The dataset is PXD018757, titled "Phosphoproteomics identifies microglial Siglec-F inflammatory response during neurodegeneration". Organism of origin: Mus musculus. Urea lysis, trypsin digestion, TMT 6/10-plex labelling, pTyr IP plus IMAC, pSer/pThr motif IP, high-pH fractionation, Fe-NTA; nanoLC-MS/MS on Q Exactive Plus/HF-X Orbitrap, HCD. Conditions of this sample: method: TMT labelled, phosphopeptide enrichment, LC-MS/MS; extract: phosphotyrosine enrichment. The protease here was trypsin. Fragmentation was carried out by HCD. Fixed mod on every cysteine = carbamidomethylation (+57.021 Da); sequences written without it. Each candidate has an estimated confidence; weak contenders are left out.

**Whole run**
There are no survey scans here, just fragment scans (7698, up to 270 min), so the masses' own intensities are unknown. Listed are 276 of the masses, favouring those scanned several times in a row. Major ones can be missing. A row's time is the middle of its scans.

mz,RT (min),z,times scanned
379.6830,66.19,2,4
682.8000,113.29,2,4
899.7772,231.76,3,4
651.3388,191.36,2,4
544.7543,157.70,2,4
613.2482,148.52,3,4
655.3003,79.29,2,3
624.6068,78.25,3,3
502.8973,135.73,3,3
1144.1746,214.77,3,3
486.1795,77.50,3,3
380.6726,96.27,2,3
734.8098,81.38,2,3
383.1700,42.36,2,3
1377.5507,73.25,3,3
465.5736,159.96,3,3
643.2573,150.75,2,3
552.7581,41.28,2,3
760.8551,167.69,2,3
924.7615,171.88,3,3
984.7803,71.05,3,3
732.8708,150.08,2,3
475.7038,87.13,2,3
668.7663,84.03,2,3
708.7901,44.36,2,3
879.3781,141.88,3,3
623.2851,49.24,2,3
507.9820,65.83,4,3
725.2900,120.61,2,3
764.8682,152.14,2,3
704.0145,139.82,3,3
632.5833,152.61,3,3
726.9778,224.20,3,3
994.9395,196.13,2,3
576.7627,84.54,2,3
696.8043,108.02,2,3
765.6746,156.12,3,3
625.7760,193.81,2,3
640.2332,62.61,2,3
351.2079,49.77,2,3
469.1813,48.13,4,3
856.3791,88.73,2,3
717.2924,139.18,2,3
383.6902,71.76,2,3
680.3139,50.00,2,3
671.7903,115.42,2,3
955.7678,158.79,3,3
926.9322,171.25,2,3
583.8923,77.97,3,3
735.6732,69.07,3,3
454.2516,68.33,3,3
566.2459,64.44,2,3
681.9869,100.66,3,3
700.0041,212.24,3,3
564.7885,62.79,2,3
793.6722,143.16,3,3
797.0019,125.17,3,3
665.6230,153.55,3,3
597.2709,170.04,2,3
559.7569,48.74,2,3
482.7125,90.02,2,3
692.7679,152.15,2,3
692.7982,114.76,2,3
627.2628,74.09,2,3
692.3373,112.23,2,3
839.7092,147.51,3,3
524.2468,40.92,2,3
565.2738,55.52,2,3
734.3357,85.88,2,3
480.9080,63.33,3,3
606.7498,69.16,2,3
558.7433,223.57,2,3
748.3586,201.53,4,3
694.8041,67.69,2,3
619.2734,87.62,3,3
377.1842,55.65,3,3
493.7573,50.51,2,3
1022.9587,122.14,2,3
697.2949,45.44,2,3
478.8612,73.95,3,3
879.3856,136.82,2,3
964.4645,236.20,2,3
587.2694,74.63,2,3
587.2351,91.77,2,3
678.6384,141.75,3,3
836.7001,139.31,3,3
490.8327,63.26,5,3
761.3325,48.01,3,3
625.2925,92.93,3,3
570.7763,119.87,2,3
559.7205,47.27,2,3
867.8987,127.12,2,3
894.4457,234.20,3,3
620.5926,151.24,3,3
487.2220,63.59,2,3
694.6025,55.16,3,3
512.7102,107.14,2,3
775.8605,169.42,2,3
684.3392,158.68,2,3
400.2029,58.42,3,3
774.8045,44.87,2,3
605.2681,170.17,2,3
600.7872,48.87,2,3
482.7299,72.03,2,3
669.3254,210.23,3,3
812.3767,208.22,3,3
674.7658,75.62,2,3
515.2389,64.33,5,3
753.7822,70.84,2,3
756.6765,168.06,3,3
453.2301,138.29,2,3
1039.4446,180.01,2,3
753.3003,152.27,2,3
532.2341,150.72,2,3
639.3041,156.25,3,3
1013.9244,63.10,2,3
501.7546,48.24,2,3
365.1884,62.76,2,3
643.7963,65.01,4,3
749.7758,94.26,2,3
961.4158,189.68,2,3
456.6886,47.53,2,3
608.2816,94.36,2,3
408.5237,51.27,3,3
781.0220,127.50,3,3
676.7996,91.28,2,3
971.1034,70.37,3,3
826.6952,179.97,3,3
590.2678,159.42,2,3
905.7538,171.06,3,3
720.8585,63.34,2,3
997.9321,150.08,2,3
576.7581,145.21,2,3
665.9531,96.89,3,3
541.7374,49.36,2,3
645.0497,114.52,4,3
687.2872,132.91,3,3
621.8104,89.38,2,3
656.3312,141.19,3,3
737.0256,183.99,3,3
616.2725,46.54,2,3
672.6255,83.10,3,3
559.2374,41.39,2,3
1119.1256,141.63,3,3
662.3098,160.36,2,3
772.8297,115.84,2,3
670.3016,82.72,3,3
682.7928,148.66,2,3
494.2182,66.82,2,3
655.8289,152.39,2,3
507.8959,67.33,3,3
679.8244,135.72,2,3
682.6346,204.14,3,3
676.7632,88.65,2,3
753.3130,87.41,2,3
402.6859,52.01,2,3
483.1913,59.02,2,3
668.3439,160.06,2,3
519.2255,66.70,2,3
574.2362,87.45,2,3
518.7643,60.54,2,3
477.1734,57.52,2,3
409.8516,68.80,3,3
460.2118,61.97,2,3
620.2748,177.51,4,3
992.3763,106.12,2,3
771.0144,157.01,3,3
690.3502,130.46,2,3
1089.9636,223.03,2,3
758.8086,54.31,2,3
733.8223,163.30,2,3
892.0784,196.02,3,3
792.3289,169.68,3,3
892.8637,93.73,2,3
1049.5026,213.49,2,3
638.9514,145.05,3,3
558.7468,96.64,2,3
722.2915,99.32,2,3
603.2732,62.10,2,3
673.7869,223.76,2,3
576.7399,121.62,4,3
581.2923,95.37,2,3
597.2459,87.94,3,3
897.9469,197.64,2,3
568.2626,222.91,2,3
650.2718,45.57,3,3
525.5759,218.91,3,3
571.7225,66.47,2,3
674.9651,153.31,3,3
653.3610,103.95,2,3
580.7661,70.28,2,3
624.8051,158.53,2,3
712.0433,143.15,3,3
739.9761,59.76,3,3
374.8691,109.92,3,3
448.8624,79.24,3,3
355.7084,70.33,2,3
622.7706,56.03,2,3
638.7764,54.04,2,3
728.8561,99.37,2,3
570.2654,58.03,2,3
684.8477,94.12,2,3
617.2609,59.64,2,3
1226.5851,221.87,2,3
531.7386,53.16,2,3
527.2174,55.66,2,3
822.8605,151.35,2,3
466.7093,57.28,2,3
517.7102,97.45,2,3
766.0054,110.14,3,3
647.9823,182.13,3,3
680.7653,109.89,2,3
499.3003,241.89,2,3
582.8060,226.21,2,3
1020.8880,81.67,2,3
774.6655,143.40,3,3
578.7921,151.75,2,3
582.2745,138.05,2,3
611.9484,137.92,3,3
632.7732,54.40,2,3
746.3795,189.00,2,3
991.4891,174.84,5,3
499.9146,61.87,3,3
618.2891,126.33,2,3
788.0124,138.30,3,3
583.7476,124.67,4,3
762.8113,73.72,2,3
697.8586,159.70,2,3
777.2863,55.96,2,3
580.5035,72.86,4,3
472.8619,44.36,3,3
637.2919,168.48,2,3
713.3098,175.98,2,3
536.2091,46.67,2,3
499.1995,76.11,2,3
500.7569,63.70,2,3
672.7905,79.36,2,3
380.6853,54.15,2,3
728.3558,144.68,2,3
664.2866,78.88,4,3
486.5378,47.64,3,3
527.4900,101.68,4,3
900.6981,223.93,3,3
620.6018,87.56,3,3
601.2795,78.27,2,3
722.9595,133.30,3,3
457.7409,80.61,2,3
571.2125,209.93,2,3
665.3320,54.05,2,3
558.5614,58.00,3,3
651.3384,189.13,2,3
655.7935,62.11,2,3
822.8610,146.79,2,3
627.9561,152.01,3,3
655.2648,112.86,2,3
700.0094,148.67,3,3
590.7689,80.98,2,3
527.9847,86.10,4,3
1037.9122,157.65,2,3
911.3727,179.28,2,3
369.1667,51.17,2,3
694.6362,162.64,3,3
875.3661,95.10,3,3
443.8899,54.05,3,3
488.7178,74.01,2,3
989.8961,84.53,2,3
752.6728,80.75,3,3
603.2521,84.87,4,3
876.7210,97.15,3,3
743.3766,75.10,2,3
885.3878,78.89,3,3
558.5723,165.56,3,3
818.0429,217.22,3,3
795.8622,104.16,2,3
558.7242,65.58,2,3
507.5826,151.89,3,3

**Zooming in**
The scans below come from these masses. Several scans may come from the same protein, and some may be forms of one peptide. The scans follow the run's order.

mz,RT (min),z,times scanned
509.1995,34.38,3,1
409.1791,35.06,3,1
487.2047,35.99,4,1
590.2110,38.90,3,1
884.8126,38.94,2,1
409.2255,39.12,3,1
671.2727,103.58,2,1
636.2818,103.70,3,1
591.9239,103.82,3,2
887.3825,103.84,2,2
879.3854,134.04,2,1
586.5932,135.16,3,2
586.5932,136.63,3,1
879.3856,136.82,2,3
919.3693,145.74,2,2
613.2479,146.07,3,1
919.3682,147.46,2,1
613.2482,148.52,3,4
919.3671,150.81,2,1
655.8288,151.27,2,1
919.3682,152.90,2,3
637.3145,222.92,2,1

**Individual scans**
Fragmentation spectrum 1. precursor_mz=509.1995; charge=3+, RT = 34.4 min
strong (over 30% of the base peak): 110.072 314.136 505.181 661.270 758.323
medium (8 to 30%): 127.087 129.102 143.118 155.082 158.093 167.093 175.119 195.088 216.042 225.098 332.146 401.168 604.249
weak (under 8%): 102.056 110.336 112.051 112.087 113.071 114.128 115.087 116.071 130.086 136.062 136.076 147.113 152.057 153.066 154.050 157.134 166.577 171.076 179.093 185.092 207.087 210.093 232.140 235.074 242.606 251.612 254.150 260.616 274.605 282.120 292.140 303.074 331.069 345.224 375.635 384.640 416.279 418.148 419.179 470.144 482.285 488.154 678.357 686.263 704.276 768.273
Peak identities: 110.072 = H immonium | 112.087 = R-NH3 immonium | 127.087 = internal PG-CO | 136.076 = Y immonium | 155.082 = internal PG | 158.093 = y1-NH3+ | 166.577 = b3++ | 167.093 = a2+ | 175.119 = y1+ | 195.088 = b2+ | 207.087 = internal HS-H2O | 210.093 = b4++ | 216.042 = Y(ph) immonium | 225.098 = internal HS | 235.074 = internal SM(ox) | 254.150 = internal PGV | 274.605 = b5-H2O++ | 282.120 = internal GHS | 303.074 = internal SY(ph)-CO | 314.136 = b3-H2O+ | 331.069 = internal SY(ph) | 332.146 = b3+ | 375.635 = b7-H2O++ | 384.640 = b7++ | 401.168 = b4-H2O+ | 418.148 = y2+ | 419.179 = b4+ | 488.154 = y3-NH3+ | 505.181 = y3+ | 604.249 = y4+ | 661.270 = y5+ | 704.276 = b7-CH4SO+ | 758.323 = y6+ | 768.273 = b7+
Proposed peptide: HGHSM(ox)SDPGVSY(ph)R [0.99]

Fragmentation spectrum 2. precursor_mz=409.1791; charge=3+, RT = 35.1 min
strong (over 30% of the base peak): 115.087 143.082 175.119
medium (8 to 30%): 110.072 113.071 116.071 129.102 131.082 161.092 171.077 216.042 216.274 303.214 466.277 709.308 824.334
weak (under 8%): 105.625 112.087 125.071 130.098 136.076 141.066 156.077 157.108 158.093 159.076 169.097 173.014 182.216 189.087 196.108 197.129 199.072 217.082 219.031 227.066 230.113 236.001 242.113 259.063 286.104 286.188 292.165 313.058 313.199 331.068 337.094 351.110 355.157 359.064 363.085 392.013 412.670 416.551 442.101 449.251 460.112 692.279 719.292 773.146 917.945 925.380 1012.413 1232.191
Peak identities: 112.087 = R-NH3 immonium | 115.087 = a2+ | 125.071 = b2-H2O+ | 131.082 = internal AS-CO | 136.076 = Y immonium | 141.066 = internal AS-H2O | 143.082 = b2+ | 157.108 = y1-H2O+ | 158.093 = y1-NH3+ | 159.076 = internal AS | 161.092 = internal ST-CO | 171.077 = internal ST-H2O | 175.119 = y1+ | 189.087 = internal ST | 196.108 = b3-H2O+ | 199.072 = internal TD-H2O | 216.042 = Y(ph) immonium | 217.082 = internal TD | 230.113 = internal AAS | 286.188 = y2-NH3+ | 292.165 = internal YK | 303.214 = y2+ | 331.068 = internal DY(ph)-CO | 355.157 = y4++ | 359.064 = internal DY(ph) | 412.670 = y5++ | 442.101 = internal TDY(ph)-H2O | 449.251 = y3-NH3+ | 460.112 = internal TDY(ph) | 466.277 = y3+ | 692.279 = y4-NH3+ | 709.308 = y4+ | 824.334 = y5+ | 925.380 = y6+ | 1012.413 = y7+
Proposed peptide: AAASTDY(ph)YKR [0.99]

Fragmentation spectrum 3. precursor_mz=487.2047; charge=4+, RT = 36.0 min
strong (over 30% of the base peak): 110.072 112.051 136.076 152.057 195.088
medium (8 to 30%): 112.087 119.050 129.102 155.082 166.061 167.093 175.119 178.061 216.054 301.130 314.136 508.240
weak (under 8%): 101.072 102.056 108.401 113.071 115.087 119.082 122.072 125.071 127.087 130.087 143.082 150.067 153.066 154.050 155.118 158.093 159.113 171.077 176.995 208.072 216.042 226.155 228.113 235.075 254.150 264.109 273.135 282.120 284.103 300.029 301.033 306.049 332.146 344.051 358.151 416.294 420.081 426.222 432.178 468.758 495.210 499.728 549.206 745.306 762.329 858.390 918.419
Peak identities: 110.072 = H immonium | 112.087 = R-NH3 immonium | 136.076 = Y immonium | 158.093 = y1-NH3+ | 175.119 = y1+ | 216.042 = Y(ph) immonium | 254.150 = internal PGV | 264.109 = internal GHS-H2O | 273.135 = a2+ | 282.120 = internal GHS | 301.130 = b2+ | 332.146 = internal HGH | 358.151 = b3+ | 495.210 = b4+ | 499.728 = y8-NH3++ | 508.240 = y8++ | 745.306 = y5-NH3+ | 762.329 = y5+ | 918.419 = y7+
Proposed peptide: YHGHSM(ox)SDPGVSY(ph)RTR [0.85]; or another sequence or form [0.15]

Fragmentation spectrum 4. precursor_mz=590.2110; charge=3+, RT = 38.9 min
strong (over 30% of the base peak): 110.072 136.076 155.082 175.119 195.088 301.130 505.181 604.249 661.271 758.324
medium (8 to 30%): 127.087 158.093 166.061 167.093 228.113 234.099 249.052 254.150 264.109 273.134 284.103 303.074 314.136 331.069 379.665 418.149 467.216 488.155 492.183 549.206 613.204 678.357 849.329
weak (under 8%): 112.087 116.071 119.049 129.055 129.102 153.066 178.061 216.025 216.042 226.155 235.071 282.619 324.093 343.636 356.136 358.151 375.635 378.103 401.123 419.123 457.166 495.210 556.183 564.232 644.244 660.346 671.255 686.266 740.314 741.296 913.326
Compared with scan 3, this peptide measures about 177.18 Da lighter. Recurring here: that scan's b2+, b3+, b4+ and y1+.
Peak identities: 110.072 = H immonium | 112.087 = R-NH3 immonium | 127.087 = internal PG-CO | 136.076 = Y immonium | 155.082 = internal PG | 158.093 = y1-NH3+ | 167.093 = internal HG-CO | 175.119 = y1+ | 195.088 = internal HG | 216.042 = Y(ph) immonium | 254.150 = internal PGV | 273.134 = a2+ | 282.619 = b5-H3PO4++ | 301.130 = b2+ | 303.074 = internal SY(ph)-CO | 331.069 = internal SY(ph) | 356.136 = b6-H3PO4++ | 358.151 = b3+ | 379.665 = y6++ | 401.123 = y2-NH3+ | 418.149 = y2+ | 457.166 = b8-H3PO4++ | 467.216 = a4+ | 488.155 = y3-NH3+ | 495.210 = b4+ | 505.181 = y3+ | 564.232 = b5-H3PO4+ | 604.249 = y4+ | 644.244 = y5-NH3+ | 661.271 = y5+ | 740.314 = y6-H2O+ | 741.296 = y6-NH3+ | 758.324 = y6+ | 913.326 = b8-H3PO4+
Proposed peptide: YHGHS(ph)M(ox)SDPGVSY(ph)R [0.90]; or YHGHSM(ox)S(ph)DPGVSY(ph)R [0.05]

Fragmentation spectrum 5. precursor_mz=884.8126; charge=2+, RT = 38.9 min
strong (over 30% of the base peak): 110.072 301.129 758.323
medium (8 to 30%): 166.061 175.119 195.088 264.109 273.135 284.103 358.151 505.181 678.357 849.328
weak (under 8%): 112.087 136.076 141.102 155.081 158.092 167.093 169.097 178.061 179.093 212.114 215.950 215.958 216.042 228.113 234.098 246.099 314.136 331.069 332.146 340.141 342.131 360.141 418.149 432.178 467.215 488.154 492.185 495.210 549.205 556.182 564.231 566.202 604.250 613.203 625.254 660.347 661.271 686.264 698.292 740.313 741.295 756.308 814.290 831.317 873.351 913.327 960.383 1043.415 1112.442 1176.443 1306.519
Same neutral mass as scan 4, in a different charge state and at about the same time. The peaks in common include that scan's b3+, b4+, y1+, y2+, y3+, y4+, y5+ and y6+.
Peak identities: 110.072 = H immonium | 112.087 = R-NH3 immonium | 136.076 = Y immonium | 155.081 = internal PG | 158.092 = y1-NH3+ | 167.093 = internal HG-CO | 175.119 = y1+ | 195.088 = internal HG | 216.042 = Y(ph) immonium | 273.135 = a2+ | 301.129 = b2+ | 331.069 = internal SY(ph) | 332.146 = internal HGH | 340.141 = b3-H2O+ | 358.151 = b3+ | 418.149 = y2+ | 467.215 = a4+ | 488.154 = y3-NH3+ | 495.210 = b4+ | 505.181 = y3+ | 564.231 = b5-H3PO4+ | 604.250 = y4+ | 661.271 = y5+ | 740.313 = y6-H2O+ | 741.295 = y6-NH3+ | 758.323 = y6+ | 873.351 = y7+ | 913.327 = b8-H3PO4+ | 960.383 = y8+ | 1043.415 = y9-CH4SO+ | 1176.443 = y10-H3PO4+
Proposed peptide: YHGHS(ph)M(ox)SDPGVSY(ph)R [0.95]

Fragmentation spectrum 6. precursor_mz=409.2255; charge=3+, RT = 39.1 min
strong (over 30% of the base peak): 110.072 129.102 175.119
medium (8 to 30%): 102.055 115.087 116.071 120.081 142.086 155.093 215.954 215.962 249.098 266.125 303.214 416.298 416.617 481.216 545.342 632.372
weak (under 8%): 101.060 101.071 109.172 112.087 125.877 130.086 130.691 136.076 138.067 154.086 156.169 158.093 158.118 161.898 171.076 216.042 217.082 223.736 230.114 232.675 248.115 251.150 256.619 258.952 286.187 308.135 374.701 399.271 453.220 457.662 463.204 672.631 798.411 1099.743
Peak identities: 101.071 = Q immonium | 102.055 = E immonium | 110.072 = H immonium | 112.087 = R-NH3 immonium | 158.093 = y1-NH3+ | 175.119 = y1+ | 217.082 = internal SE | 230.114 = internal QT | 248.115 = b2-H2O+ | 249.098 = b2-NH3+ | 266.125 = b2+ | 286.187 = y2-NH3+ | 303.214 = y2+ | 399.271 = y3-NH3+ | 416.298 = y3+ | 453.220 = a4+ | 463.204 = b4-H2O+ | 481.216 = b4+ | 545.342 = y4+ | 632.372 = y5+
Proposed peptide: HQTNISELKR [0.99]

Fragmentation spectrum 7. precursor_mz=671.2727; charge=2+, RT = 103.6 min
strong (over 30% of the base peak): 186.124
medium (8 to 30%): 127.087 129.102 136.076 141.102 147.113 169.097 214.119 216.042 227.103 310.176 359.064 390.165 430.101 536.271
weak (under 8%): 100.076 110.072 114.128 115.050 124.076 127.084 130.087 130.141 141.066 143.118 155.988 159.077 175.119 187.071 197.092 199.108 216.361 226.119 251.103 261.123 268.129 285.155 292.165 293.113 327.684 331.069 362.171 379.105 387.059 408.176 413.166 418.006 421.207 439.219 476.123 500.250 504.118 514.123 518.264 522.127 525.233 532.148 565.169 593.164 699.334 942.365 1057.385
Peak identities: 129.102 = y1-H2O+ | 130.087 = y1-NH3+ | 136.076 = Y immonium | 147.113 = y1+ | 159.077 = internal AD-CO | 186.124 = a2+ | 187.071 = internal AD | 197.092 = b2-NH3+ | 199.108 = internal PE-CO | 214.119 = b2+ | 216.042 = Y(ph) immonium | 227.103 = internal PE | 261.123 = internal YP | 268.129 = b3-NH3+ | 285.155 = b3+ | 292.165 = y2-H2O+ | 293.113 = internal EY | 310.176 = y2+ | 331.069 = internal DY(ph)-CO | 359.064 = internal DY(ph) | 390.165 = internal YPE | 421.207 = y3-H2O+ | 430.101 = internal ADY(ph) | 439.219 = y3+ | 518.264 = y4-H2O+ | 522.127 = internal DY(ph)Y | 536.271 = y4+ | 593.164 = internal ADY(ph)Y | 699.334 = y5+ | 942.365 = y6+ | 1057.385 = y7+
Proposed peptide: NVADY(ph)YPEYK [0.98]

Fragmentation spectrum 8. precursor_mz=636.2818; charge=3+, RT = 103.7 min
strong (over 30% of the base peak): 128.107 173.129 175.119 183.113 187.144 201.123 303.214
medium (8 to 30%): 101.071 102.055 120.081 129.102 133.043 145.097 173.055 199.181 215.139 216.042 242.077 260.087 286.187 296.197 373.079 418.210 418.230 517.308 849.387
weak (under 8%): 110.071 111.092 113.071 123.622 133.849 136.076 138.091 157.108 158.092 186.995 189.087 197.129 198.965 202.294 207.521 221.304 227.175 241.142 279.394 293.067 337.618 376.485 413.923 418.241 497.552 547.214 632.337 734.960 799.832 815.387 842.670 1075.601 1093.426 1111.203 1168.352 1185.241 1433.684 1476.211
Peak identities: 102.055 = E immonium | 133.043 = C(cam) immonium | 136.076 = Y immonium | 157.108 = y1-H2O+ | 158.092 = y1-NH3+ | 173.055 = internal DG | 173.129 = a2+ | 175.119 = y1+ | 183.113 = b2-H2O+ | 187.144 = internal TL-CO | 197.129 = internal TL-H2O | 199.181 = internal LL-CO | 201.123 = b2+ | 215.139 = internal TL | 216.042 = Y(ph) immonium | 227.175 = internal LL | 242.077 = internal DGS-H2O | 260.087 = internal DGS | 286.187 = y2-NH3+ | 296.197 = b3-H2O+ | 303.214 = y2+ | 373.079 = internal EY(ph) | 418.241 = y3+ | 517.308 = y4+ | 632.337 = y5+ | 849.387 = y7+
Proposed peptide: VTLLDGSEY(ph)GCDVDKR [0.80]; or VTLLDGS(ph)EYGCDVDKR [0.10]

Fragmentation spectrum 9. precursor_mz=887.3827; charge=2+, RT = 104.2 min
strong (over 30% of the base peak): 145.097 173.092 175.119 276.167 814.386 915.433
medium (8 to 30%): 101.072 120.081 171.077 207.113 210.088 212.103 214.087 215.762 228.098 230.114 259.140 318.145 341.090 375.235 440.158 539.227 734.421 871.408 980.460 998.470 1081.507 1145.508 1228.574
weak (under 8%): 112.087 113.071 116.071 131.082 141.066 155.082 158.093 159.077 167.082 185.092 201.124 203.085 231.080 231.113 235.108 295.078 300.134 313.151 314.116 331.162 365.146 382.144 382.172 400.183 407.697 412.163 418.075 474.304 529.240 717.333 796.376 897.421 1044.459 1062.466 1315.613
Peak identities: 112.087 = R-NH3 immonium | 120.081 = F immonium | 131.082 = internal GT-CO | 141.066 = internal GT-H2O | 145.097 = a2+ | 155.082 = b2-H2O+ | 158.093 = y1-NH3+ | 159.077 = internal GT | 173.092 = b2+ | 175.119 = y1+ | 201.124 = internal VT | 207.113 = internal SF-CO | 212.103 = b3-H2O+ | 230.114 = b3+ | 235.108 = internal SF | 259.140 = y2-NH3+ | 276.167 = y2+ | 295.078 = internal M(ox)M(ox) | 313.151 = b4-H2O+ | 331.162 = b4+ | 341.090 = internal PY(ph) | 375.235 = y3+ | 382.144 = internal SFM(ox) | 400.183 = b5-H2O+ | 440.158 = internal PY(ph)V | 474.304 = y4+ | 539.227 = internal PY(ph)VV | 717.333 = y5+ | 796.376 = y6-H2O+ | 814.386 = y6+ | 897.421 = y7-H2O+ | 915.433 = y7+ | 998.470 = y8-CH4SO+ | 1044.459 = y8-H2O+ | 1062.466 = y8+ | 1145.508 = y9-CH4SO+
Proposed peptide: TAGTSFM(ox)M(ox)TPY(ph)VVTR [0.99]

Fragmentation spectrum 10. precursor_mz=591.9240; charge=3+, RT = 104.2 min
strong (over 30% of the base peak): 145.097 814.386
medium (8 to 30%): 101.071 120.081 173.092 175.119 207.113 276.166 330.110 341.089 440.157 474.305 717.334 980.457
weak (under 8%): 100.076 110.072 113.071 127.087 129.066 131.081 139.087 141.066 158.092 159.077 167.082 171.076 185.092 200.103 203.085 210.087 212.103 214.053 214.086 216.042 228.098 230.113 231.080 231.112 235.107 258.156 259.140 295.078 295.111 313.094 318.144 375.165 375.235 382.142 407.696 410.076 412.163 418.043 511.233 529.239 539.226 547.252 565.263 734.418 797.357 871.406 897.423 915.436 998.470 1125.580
Same neutral mass as scan 9, at another charge and at about the same time. Shared peaks include scan 9's b3+, y1+, y2+, y3+, y4+, y5+, y6+ and y7+.
Peak identities: 101.071 = internal AG-CO | 120.081 = F immonium | 129.066 = internal AG | 131.081 = internal GT-CO | 141.066 = internal GT-H2O | 145.097 = a2+ | 158.092 = y1-NH3+ | 159.077 = internal GT | 173.092 = b2+ | 175.119 = y1+ | 207.113 = internal SF-CO | 212.103 = b3-H2O+ | 216.042 = Y(ph) immonium | 230.113 = b3+ | 235.107 = internal SF | 258.156 = y2-H2O+ | 259.140 = y2-NH3+ | 276.166 = y2+ | 295.078 = internal M(ox)M(ox) | 295.111 = internal FM(ox) | 313.094 = internal PY(ph)-CO | 341.089 = internal PY(ph) | 375.235 = y3+ | 382.142 = internal SFM(ox) | 407.696 = y6++ | 440.157 = internal PY(ph)V | 474.305 = y4+ | 539.226 = internal PY(ph)VV | 547.252 = b6-H2O+ | 565.263 = b6+ | 717.334 = y5+ | 797.357 = y6-NH3+ | 814.386 = y6+ | 897.423 = y7-H2O+ | 915.436 = y7+ | 998.470 = y8-CH4SO+
Proposed peptide: TAGTSFM(ox)M(ox)TPY(ph)VVTR [0.99]

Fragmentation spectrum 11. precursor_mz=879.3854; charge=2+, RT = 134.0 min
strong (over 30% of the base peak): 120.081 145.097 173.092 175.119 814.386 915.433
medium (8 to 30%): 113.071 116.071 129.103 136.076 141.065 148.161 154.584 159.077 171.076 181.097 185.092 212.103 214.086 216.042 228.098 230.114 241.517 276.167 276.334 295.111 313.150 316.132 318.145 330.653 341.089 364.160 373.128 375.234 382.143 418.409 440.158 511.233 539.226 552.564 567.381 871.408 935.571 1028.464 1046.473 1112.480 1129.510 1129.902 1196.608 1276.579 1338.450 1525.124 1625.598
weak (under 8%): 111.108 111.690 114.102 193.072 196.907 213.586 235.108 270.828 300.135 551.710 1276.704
Against scan 10, this peptide measures about 15.99 Da lighter. Shared peaks include scan 10's b2+, b3+, y1+, y2+, y3+, y6+ and y7+.
Peak identities: 120.081 = F immonium | 136.076 = Y immonium | 141.065 = internal GT-H2O | 145.097 = a2+ | 159.077 = internal GT | 173.092 = b2+ | 175.119 = y1+ | 212.103 = b3-H2O+ | 216.042 = Y(ph) immonium | 230.114 = b3+ | 235.108 = internal SF | 276.167 = y2+ | 295.111 = internal FM(ox) | 313.150 = b4-H2O+ | 341.089 = internal PY(ph) | 375.234 = y3+ | 382.143 = internal SFM(ox) | 440.158 = internal PY(ph)V | 539.226 = internal PY(ph)VV | 814.386 = y6+ | 915.433 = y7+ | 1028.464 = y8-H2O+ | 1046.473 = y8+ | 1129.510 = y9-CH4SO+ | 1276.579 = y10-CH4SO+
Proposed peptide: TAGTSFM(ox)MTPY(ph)VVTR [0.99]

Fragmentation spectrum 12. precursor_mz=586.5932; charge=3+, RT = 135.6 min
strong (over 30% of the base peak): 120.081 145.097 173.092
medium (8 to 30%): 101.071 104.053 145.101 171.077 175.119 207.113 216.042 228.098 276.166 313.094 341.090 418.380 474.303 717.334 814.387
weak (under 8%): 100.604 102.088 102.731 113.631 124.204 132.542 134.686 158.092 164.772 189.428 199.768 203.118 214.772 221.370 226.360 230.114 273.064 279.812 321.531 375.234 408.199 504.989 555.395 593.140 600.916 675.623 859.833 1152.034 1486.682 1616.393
The same neutral mass as scan 11, in a different charge state, but 2 min later. A modification may sit on another residue here, which would move the fragments between the two sites. The peaks in common include scan 11's b2+, b3+, y1+, y2+, y3+ and y6+.
Peak identities: 104.053 = M immonium | 120.081 = F immonium | 145.097 = a2+ | 158.092 = y1-NH3+ | 173.092 = b2+ | 175.119 = y1+ | 216.042 = Y(ph) immonium | 230.114 = b3+ | 276.166 = y2+ | 313.094 = internal PY(ph)-CO | 341.090 = internal PY(ph) | 375.234 = y3+ | 474.303 = y4+ | 717.334 = y5+ | 814.387 = y6+
Proposed peptide: TAGTSFMM(ox)TPY(ph)VVTR [0.55]; or TAGTSFM(ox)MTPY(ph)VVTR [0.40]

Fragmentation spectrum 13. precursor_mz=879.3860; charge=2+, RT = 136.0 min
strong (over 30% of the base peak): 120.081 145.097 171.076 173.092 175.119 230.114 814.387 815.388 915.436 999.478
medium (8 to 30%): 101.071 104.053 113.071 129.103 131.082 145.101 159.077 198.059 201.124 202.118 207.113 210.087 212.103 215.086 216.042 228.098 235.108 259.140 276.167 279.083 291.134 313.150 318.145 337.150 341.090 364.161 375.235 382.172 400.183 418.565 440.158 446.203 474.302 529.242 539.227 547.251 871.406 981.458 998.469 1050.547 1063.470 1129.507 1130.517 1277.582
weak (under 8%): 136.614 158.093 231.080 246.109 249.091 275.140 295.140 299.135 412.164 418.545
Peak identities: 104.053 = M immonium | 120.081 = F immonium | 131.082 = internal GT-CO | 145.097 = a2+ | 158.093 = y1-NH3+ | 159.077 = internal GT | 173.092 = b2+ | 175.119 = y1+ | 201.124 = internal VT | 202.118 = a3+ | 207.113 = internal SF-CO | 212.103 = b3-H2O+ | 216.042 = Y(ph) immonium | 228.098 = internal GTS-H2O | 230.114 = b3+ | 231.080 = internal M(ox)T-H2O | 235.108 = internal SF | 246.109 = internal GTS | 249.091 = internal M(ox)T | 259.140 = y2-NH3+ | 276.167 = y2+ | 279.083 = internal MM(ox) | 313.150 = b4-H2O+ | 341.090 = internal PY(ph) | 375.235 = y3+ | 400.183 = b5-H2O+ | 440.158 = internal PY(ph)V | 474.302 = y4+ | 539.227 = internal PY(ph)VV | 547.251 = b6-H2O+ | 814.387 = y6+ | 815.388 = y6+ 13C | 915.436 = y7+ | 998.469 = y8-CH4SO+ | 999.478 = y8-CH4SO+ 13C | 1129.507 = y9-CH4SO+
Proposed peptide: TAGTSFMM(ox)TPY(ph)VVTR [0.50]; or TAGTSFM(ox)MTPY(ph)VVTR [0.50]

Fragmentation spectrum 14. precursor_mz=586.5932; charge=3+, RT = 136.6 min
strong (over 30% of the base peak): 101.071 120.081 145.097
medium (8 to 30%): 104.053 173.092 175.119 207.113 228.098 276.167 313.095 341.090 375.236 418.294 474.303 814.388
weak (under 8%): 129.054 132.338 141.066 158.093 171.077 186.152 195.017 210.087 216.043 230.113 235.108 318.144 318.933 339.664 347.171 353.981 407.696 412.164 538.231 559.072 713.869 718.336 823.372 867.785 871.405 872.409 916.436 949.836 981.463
The same neutral mass as scan 11, at another charge, but 3 min later. A modification may sit on another residue here, which would move the fragments between the two sites. Recurring here: that scan's b2+, b3+, y1+, y2+, y3+ and y6+.
Peak identities: 104.053 = M immonium | 120.081 = F immonium | 145.097 = a2+ | 158.093 = y1-NH3+ | 173.092 = b2+ | 175.119 = y1+ | 207.113 = internal SF-CO | 216.043 = Y(ph) immonium | 230.113 = b3+ | 235.108 = internal SF | 276.167 = y2+ | 313.095 = internal PY(ph)-CO | 341.090 = internal PY(ph) | 375.236 = y3+ | 407.696 = y6++ | 474.303 = y4+ | 814.388 = y6+
Proposed peptide: TAGTSFMM(ox)TPY(ph)VVTR [0.55]; or TAGTSFM(ox)MTPY(ph)VVTR [0.40]

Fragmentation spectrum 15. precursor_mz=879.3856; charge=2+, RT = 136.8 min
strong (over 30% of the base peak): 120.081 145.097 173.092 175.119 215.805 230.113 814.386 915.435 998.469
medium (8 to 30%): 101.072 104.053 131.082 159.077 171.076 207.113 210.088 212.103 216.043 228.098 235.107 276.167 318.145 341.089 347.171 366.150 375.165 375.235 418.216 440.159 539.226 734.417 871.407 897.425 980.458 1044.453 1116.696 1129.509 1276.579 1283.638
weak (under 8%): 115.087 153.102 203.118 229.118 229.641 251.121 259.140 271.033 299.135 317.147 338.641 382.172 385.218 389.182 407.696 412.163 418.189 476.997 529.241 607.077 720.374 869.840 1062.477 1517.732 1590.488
The same precursor as scan 11, but 3 min later. A modification may sit on another residue here, which would move the fragments between the two sites. Recurring here: that scan's b2+, b3+, y1+, y2+, y3+, y6+ and y7+.
Peak identities: 104.053 = M immonium | 120.081 = F immonium | 131.082 = internal GT-CO | 145.097 = a2+ | 159.077 = internal GT | 173.092 = b2+ | 175.119 = y1+ | 207.113 = internal SF-CO | 212.103 = b3-H2O+ | 216.043 = Y(ph) immonium | 230.113 = b3+ | 235.107 = internal SF | 259.140 = y2-NH3+ | 276.167 = y2+ | 317.147 = internal AGTS | 341.089 = internal PY(ph) | 366.150 = internal SFM | 375.235 = y3+ | 418.189 = b5+ | 440.159 = internal PY(ph)V | 539.226 = internal PY(ph)VV | 814.386 = y6+ | 897.425 = y7-H2O+ | 915.435 = y7+ | 998.469 = y8-CH4SO+ | 1044.453 = y8-H2O+ | 1062.477 = y8+ | 1129.509 = y9-CH4SO+ | 1276.579 = y10-CH4SO+
Proposed peptide: TAGTSFMM(ox)TPY(ph)VVTR [0.90]; or TAGTSFM(ox)MTPY(ph)VVTR [0.05]

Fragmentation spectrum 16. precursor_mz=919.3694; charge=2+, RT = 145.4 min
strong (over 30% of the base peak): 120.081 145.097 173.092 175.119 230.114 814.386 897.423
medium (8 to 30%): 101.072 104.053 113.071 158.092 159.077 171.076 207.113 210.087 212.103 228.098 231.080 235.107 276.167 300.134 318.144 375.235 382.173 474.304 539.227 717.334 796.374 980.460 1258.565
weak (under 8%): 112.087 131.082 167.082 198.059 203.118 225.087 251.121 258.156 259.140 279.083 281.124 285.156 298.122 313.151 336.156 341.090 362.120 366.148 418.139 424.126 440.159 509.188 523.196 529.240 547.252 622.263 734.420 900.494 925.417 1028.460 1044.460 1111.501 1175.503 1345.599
Against scan 9, the neutral mass is about 63.97 Da heavier. Shared peaks include scan 9's b2+, b3+, y1+, y2+, y3+, y4+, y5+ and y6+.
Peak identities: 104.053 = M immonium | 112.087 = R-NH3 immonium | 120.081 = F immonium | 131.082 = internal GT-CO | 145.097 = a2+ | 158.092 = y1-NH3+ | 159.077 = internal GT | 173.092 = b2+ | 175.119 = y1+ | 207.113 = internal SF-CO | 212.103 = b3-H2O+ | 230.114 = b3+ | 235.107 = internal SF | 258.156 = y2-H2O+ | 259.140 = y2-NH3+ | 276.167 = y2+ | 279.083 = internal M(ox)M | 313.151 = b4-H2O+ | 318.144 = internal TSF-H2O | 336.156 = internal TSF | 341.090 = internal PY(ph) | 375.235 = y3+ | 440.159 = internal PY(ph)V | 474.304 = y4+ | 539.227 = internal PY(ph)VV | 547.252 = b6-H2O+ | 717.334 = y5+ | 796.374 = y6-H2O+ | 814.386 = y6+ | 897.423 = y7-H3PO4+ | 1028.460 = y8-H3PO4+ | 1175.503 = y9-H3PO4+
Proposed peptide: TAGTSFM(ox)MT(ph)PY(ph)VVTR [0.99]

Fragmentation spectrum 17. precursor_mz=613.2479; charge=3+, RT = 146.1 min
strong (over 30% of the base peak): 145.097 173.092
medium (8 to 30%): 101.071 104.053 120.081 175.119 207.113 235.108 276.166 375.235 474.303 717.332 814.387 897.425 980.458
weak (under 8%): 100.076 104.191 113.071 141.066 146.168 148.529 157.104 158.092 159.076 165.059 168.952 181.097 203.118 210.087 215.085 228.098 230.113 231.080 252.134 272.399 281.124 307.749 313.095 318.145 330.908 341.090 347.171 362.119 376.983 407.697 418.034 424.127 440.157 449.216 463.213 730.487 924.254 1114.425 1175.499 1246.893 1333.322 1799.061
The same neutral mass as scan 16, at another charge. Shared peaks include scan 16's b2+, b3+, y1+, y2+, y3+, y4+, y5+ and y6+.
Peak identities: 104.053 = M immonium | 120.081 = F immonium | 141.066 = internal GT-H2O | 145.097 = a2+ | 158.092 = y1-NH3+ | 159.076 = internal GT | 173.092 = b2+ | 175.119 = y1+ | 207.113 = internal SF-CO | 230.113 = b3+ | 235.108 = internal SF | 276.166 = y2+ | 313.095 = internal PY(ph)-CO | 341.090 = internal PY(ph) | 375.235 = y3+ | 407.697 = y6++ | 440.157 = internal PY(ph)V | 449.216 = y7-H3PO4++ | 474.303 = y4+ | 717.332 = y5+ | 814.387 = y6+ | 897.425 = y7-H3PO4+ | 1175.499 = y9-H3PO4+
Proposed peptide: TAGTSFM(ox)MT(ph)PY(ph)VVTR [0.99]

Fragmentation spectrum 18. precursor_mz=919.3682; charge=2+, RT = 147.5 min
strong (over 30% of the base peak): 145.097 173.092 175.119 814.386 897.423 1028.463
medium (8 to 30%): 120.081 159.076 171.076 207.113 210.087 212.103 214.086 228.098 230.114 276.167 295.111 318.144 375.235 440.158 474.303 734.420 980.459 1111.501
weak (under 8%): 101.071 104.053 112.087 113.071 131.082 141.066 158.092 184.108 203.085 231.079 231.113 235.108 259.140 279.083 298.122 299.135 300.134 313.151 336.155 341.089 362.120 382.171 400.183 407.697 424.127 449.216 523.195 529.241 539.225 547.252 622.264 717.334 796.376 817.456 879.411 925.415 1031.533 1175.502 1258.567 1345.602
Same neutral mass as scan 17, at another charge. The peaks in common include that scan's b2+, b3+, y1+, y2+, y3+, y4+, y5+ and y6+.
Peak identities: 104.053 = M immonium | 112.087 = R-NH3 immonium | 120.081 = F immonium | 131.082 = internal GT-CO | 141.066 = internal GT-H2O | 145.097 = a2+ | 158.092 = y1-NH3+ | 159.076 = internal GT | 173.092 = b2+ | 175.119 = y1+ | 207.113 = internal SF-CO | 212.103 = b3-H2O+ | 230.114 = b3+ | 235.108 = internal SF | 259.140 = y2-NH3+ | 276.167 = y2+ | 279.083 = internal M(ox)M | 295.111 = internal FM(ox) | 313.151 = b4-H2O+ | 318.144 = internal TSF-H2O | 336.155 = internal TSF | 341.089 = internal PY(ph) | 375.235 = y3+ | 400.183 = b5-H2O+ | 440.158 = internal PY(ph)V | 449.216 = y7-H3PO4++ | 474.303 = y4+ | 539.225 = internal PY(ph)VV | 547.252 = b6-H2O+ | 717.334 = y5+ | 796.376 = y6-H2O+ | 814.386 = y6+ | 897.423 = y7-H3PO4+ | 1028.463 = y8-H3PO4+ | 1175.502 = y9-H3PO4+
Proposed peptide: TAGTSFM(ox)MT(ph)PY(ph)VVTR [0.99]

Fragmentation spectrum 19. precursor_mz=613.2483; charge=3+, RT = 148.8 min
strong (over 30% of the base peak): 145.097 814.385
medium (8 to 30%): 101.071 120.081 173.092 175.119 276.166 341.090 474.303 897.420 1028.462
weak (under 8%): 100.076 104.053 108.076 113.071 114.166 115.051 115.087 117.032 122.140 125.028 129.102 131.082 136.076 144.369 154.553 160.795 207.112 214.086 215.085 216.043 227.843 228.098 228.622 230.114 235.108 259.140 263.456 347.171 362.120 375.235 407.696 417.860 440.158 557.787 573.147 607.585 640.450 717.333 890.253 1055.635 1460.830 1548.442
Same neutral mass as scan 16, in a different charge state, but 3 min later. The peaks in common include scan 16's b2+, b3+, y1+, y2+, y3+, y4+, y5+ and y6+.
Peak identities: 104.053 = M immonium | 120.081 = F immonium | 136.076 = Y immonium | 145.097 = a2+ | 173.092 = b2+ | 175.119 = y1+ | 207.112 = internal SF-CO | 216.043 = Y(ph) immonium | 230.114 = b3+ | 235.108 = internal SF | 259.140 = y2-NH3+ | 276.166 = y2+ | 341.090 = internal PY(ph) | 375.235 = y3+ | 407.696 = y6++ | 440.158 = internal PY(ph)V | 474.303 = y4+ | 717.333 = y5+ | 814.385 = y6+ | 897.420 = y7-H3PO4+ | 1028.462 = y8-H3PO4+
Proposed peptide: TAGTSFM(ox)MT(ph)PY(ph)VVTR [0.95]

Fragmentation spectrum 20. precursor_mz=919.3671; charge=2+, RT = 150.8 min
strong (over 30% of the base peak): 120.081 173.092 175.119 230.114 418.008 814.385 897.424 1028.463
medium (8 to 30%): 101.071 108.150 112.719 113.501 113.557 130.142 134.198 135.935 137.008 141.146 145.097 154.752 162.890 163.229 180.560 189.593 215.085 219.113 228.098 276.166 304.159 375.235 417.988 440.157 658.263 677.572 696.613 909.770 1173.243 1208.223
The same precursor as scan 18, but 3 min later. Recurring here: that scan's b2+, b3+, y1+, y2+, y3+ and y6+.
Peak identities: 120.081 = F immonium | 145.097 = a2+ | 173.092 = b2+ | 175.119 = y1+ | 230.114 = b3+ | 276.166 = y2+ | 375.235 = y3+ | 440.157 = internal PY(ph)V | 814.385 = y6+ | 897.424 = y7-H3PO4+ | 1028.463 = y8-H3PO4+
Proposed peptide: TAGTSFM(ox)MT(ph)PY(ph)VVTR [0.99]

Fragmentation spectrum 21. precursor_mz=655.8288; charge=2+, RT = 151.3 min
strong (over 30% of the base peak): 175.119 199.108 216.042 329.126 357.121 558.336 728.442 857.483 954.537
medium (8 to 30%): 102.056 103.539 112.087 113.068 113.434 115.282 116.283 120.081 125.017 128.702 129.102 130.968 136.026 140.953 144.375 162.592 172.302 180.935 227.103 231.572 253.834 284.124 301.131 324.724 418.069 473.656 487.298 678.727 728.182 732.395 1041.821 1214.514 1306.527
Peak identities: 102.056 = E immonium | 112.087 = R-NH3 immonium | 175.119 = y1+ | 199.108 = internal PE-CO | 216.042 = Y(ph) immonium | 227.103 = internal PE | 284.124 = internal PEG | 329.126 = a2+ | 357.121 = b2+ | 487.298 = y4+ | 558.336 = y5+ | 728.442 = y7+ | 857.483 = y8+ | 954.537 = y9+
Proposed peptide: LY(ph)PEGLAQLAR [0.99]

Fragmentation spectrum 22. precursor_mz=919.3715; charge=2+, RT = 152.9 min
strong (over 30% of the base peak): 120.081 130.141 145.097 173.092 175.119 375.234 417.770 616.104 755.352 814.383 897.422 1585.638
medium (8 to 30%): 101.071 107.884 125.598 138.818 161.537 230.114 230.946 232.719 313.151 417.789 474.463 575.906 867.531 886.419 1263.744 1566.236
Same precursor as scan 16, but 7 min later. Shared peaks include that scan's b2+, b3+, y1+, y3+ and y6+.
Peak identities: 120.081 = F immonium | 145.097 = a2+ | 173.092 = b2+ | 175.119 = y1+ | 230.114 = b3+ | 313.151 = b4-H2O+ | 375.234 = y3+ | 814.383 = y6+ | 897.422 = y7-H3PO4+
Proposed peptide: TAGTSFM(ox)MT(ph)PY(ph)VVTR [0.90]

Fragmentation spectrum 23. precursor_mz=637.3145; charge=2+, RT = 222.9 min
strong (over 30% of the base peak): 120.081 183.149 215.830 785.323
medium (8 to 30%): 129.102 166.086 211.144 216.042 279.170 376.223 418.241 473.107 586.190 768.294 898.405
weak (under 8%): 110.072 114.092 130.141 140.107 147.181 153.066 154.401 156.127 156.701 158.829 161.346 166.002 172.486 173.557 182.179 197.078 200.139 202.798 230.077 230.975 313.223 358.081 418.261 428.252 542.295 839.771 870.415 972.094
Peak identities: 120.081 = F immonium | 166.086 = y1+ | 200.139 = b2+ | 216.042 = Y(ph) immonium | 279.170 = y2+ | 313.223 = b3+ | 376.223 = y3+ | 428.252 = b4+ | 473.107 = internal DNY(ph) | 542.295 = b5+ | 586.190 = internal IDNY(ph) | 768.294 = b6-NH3+ | 785.323 = b6+ | 870.415 = a7+ | 898.405 = b7+
Proposed peptide: AKIDNY(ph)IPIF [0.99]

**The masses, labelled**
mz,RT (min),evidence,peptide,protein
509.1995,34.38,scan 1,HGHSM(ox)SDPGVSY(ph)R,Pdha1
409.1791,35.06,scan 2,AAASTDY(ph)YKR,Pdha1
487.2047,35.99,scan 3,YHGHSM(ox)SDPGVSY(ph)RTR,Pdha1
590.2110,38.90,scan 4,YHGHS(ph)M(ox)SDPGVSY(ph)R (site uncertain),Pdha1
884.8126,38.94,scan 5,YHGHS(ph)M(ox)SDPGVSY(ph)R,Pdha1
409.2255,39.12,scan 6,HQTNISELKR,Epb41l3
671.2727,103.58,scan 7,NVADY(ph)YPEYK,Atp6v0d1
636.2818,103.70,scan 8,VTLLDGSEY(ph)GCDVDKR (site uncertain),Epb41l3
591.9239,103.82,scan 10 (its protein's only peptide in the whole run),TAGTSFM(ox)M(ox)TPY(ph)VVTR,Mapk8 (or a close relative) (rests on one peptide)
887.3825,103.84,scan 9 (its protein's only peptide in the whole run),TAGTSFM(ox)M(ox)TPY(ph)VVTR,Mapk8 (or a close relative) (rests on one peptide)
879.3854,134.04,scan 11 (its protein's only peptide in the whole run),TAGTSFM(ox)MTPY(ph)VVTR,Mapk8 (or a close relative) (rests on one peptide)
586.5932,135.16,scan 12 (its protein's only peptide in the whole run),TAGTSFMM(ox)TPY(ph)VVTR (site uncertain),Mapk8 (or a close relative) (rests on one peptide)
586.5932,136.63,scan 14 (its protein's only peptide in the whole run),TAGTSFMM(ox)TPY(ph)VVTR (site uncertain),Mapk8 (or a close relative) (rests on one peptide)
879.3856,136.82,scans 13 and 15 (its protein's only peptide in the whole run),TAGTSFMM(ox)TPY(ph)VVTR (site uncertain),Mapk8 (or a close relative) (rests on one peptide)
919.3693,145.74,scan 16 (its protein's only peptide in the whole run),TAGTSFM(ox)MT(ph)PY(ph)VVTR,Mapk8 (or a close relative) (rests on one peptide)
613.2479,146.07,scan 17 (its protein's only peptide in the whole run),TAGTSFM(ox)MT(ph)PY(ph)VVTR,Mapk8 (or a close relative) (rests on one peptide)
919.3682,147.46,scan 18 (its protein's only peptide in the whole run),TAGTSFM(ox)MT(ph)PY(ph)VVTR,Mapk8 (or a close relative) (rests on one peptide)
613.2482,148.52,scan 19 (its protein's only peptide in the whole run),TAGTSFM(ox)MT(ph)PY(ph)VVTR,Mapk8 (or a close relative) (rests on one peptide)
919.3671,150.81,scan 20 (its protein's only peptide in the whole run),TAGTSFM(ox)MT(ph)PY(ph)VVTR,Mapk8 (or a close relative) (rests on one peptide)
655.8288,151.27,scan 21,LY(ph)PEGLAQLAR,Atp6v0d1
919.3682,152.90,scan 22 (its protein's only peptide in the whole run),TAGTSFM(ox)MT(ph)PY(ph)VVTR,Mapk8 (or a close relative) (rests on one peptide)
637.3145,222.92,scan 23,AKIDNY(ph)IPIF,Atp6v0d1

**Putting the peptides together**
- Scans 1, 2, 3, 4 and 5: 4 peptides of Pyruvate dehydrogenase E1 component subunit alpha, somatic form, mitochondrial (Pdha1, P35486). These scans cover residues 236-245 and 289-304 of its 390 residues.
- Scans 6 and 8: 2 peptides of Band 4.1-like protein 3 (Epb41l3, Q9WV92). These scans cover residues 122-137 and 570-579 of its 929 residues.
- Scans 7, 21 and 23: 3 peptides of V-type proton ATPase subunit d 1 (Atp6v0d1, P51863). These scans cover residues 247-257, 266-275 and 342-351 of its 351 residues.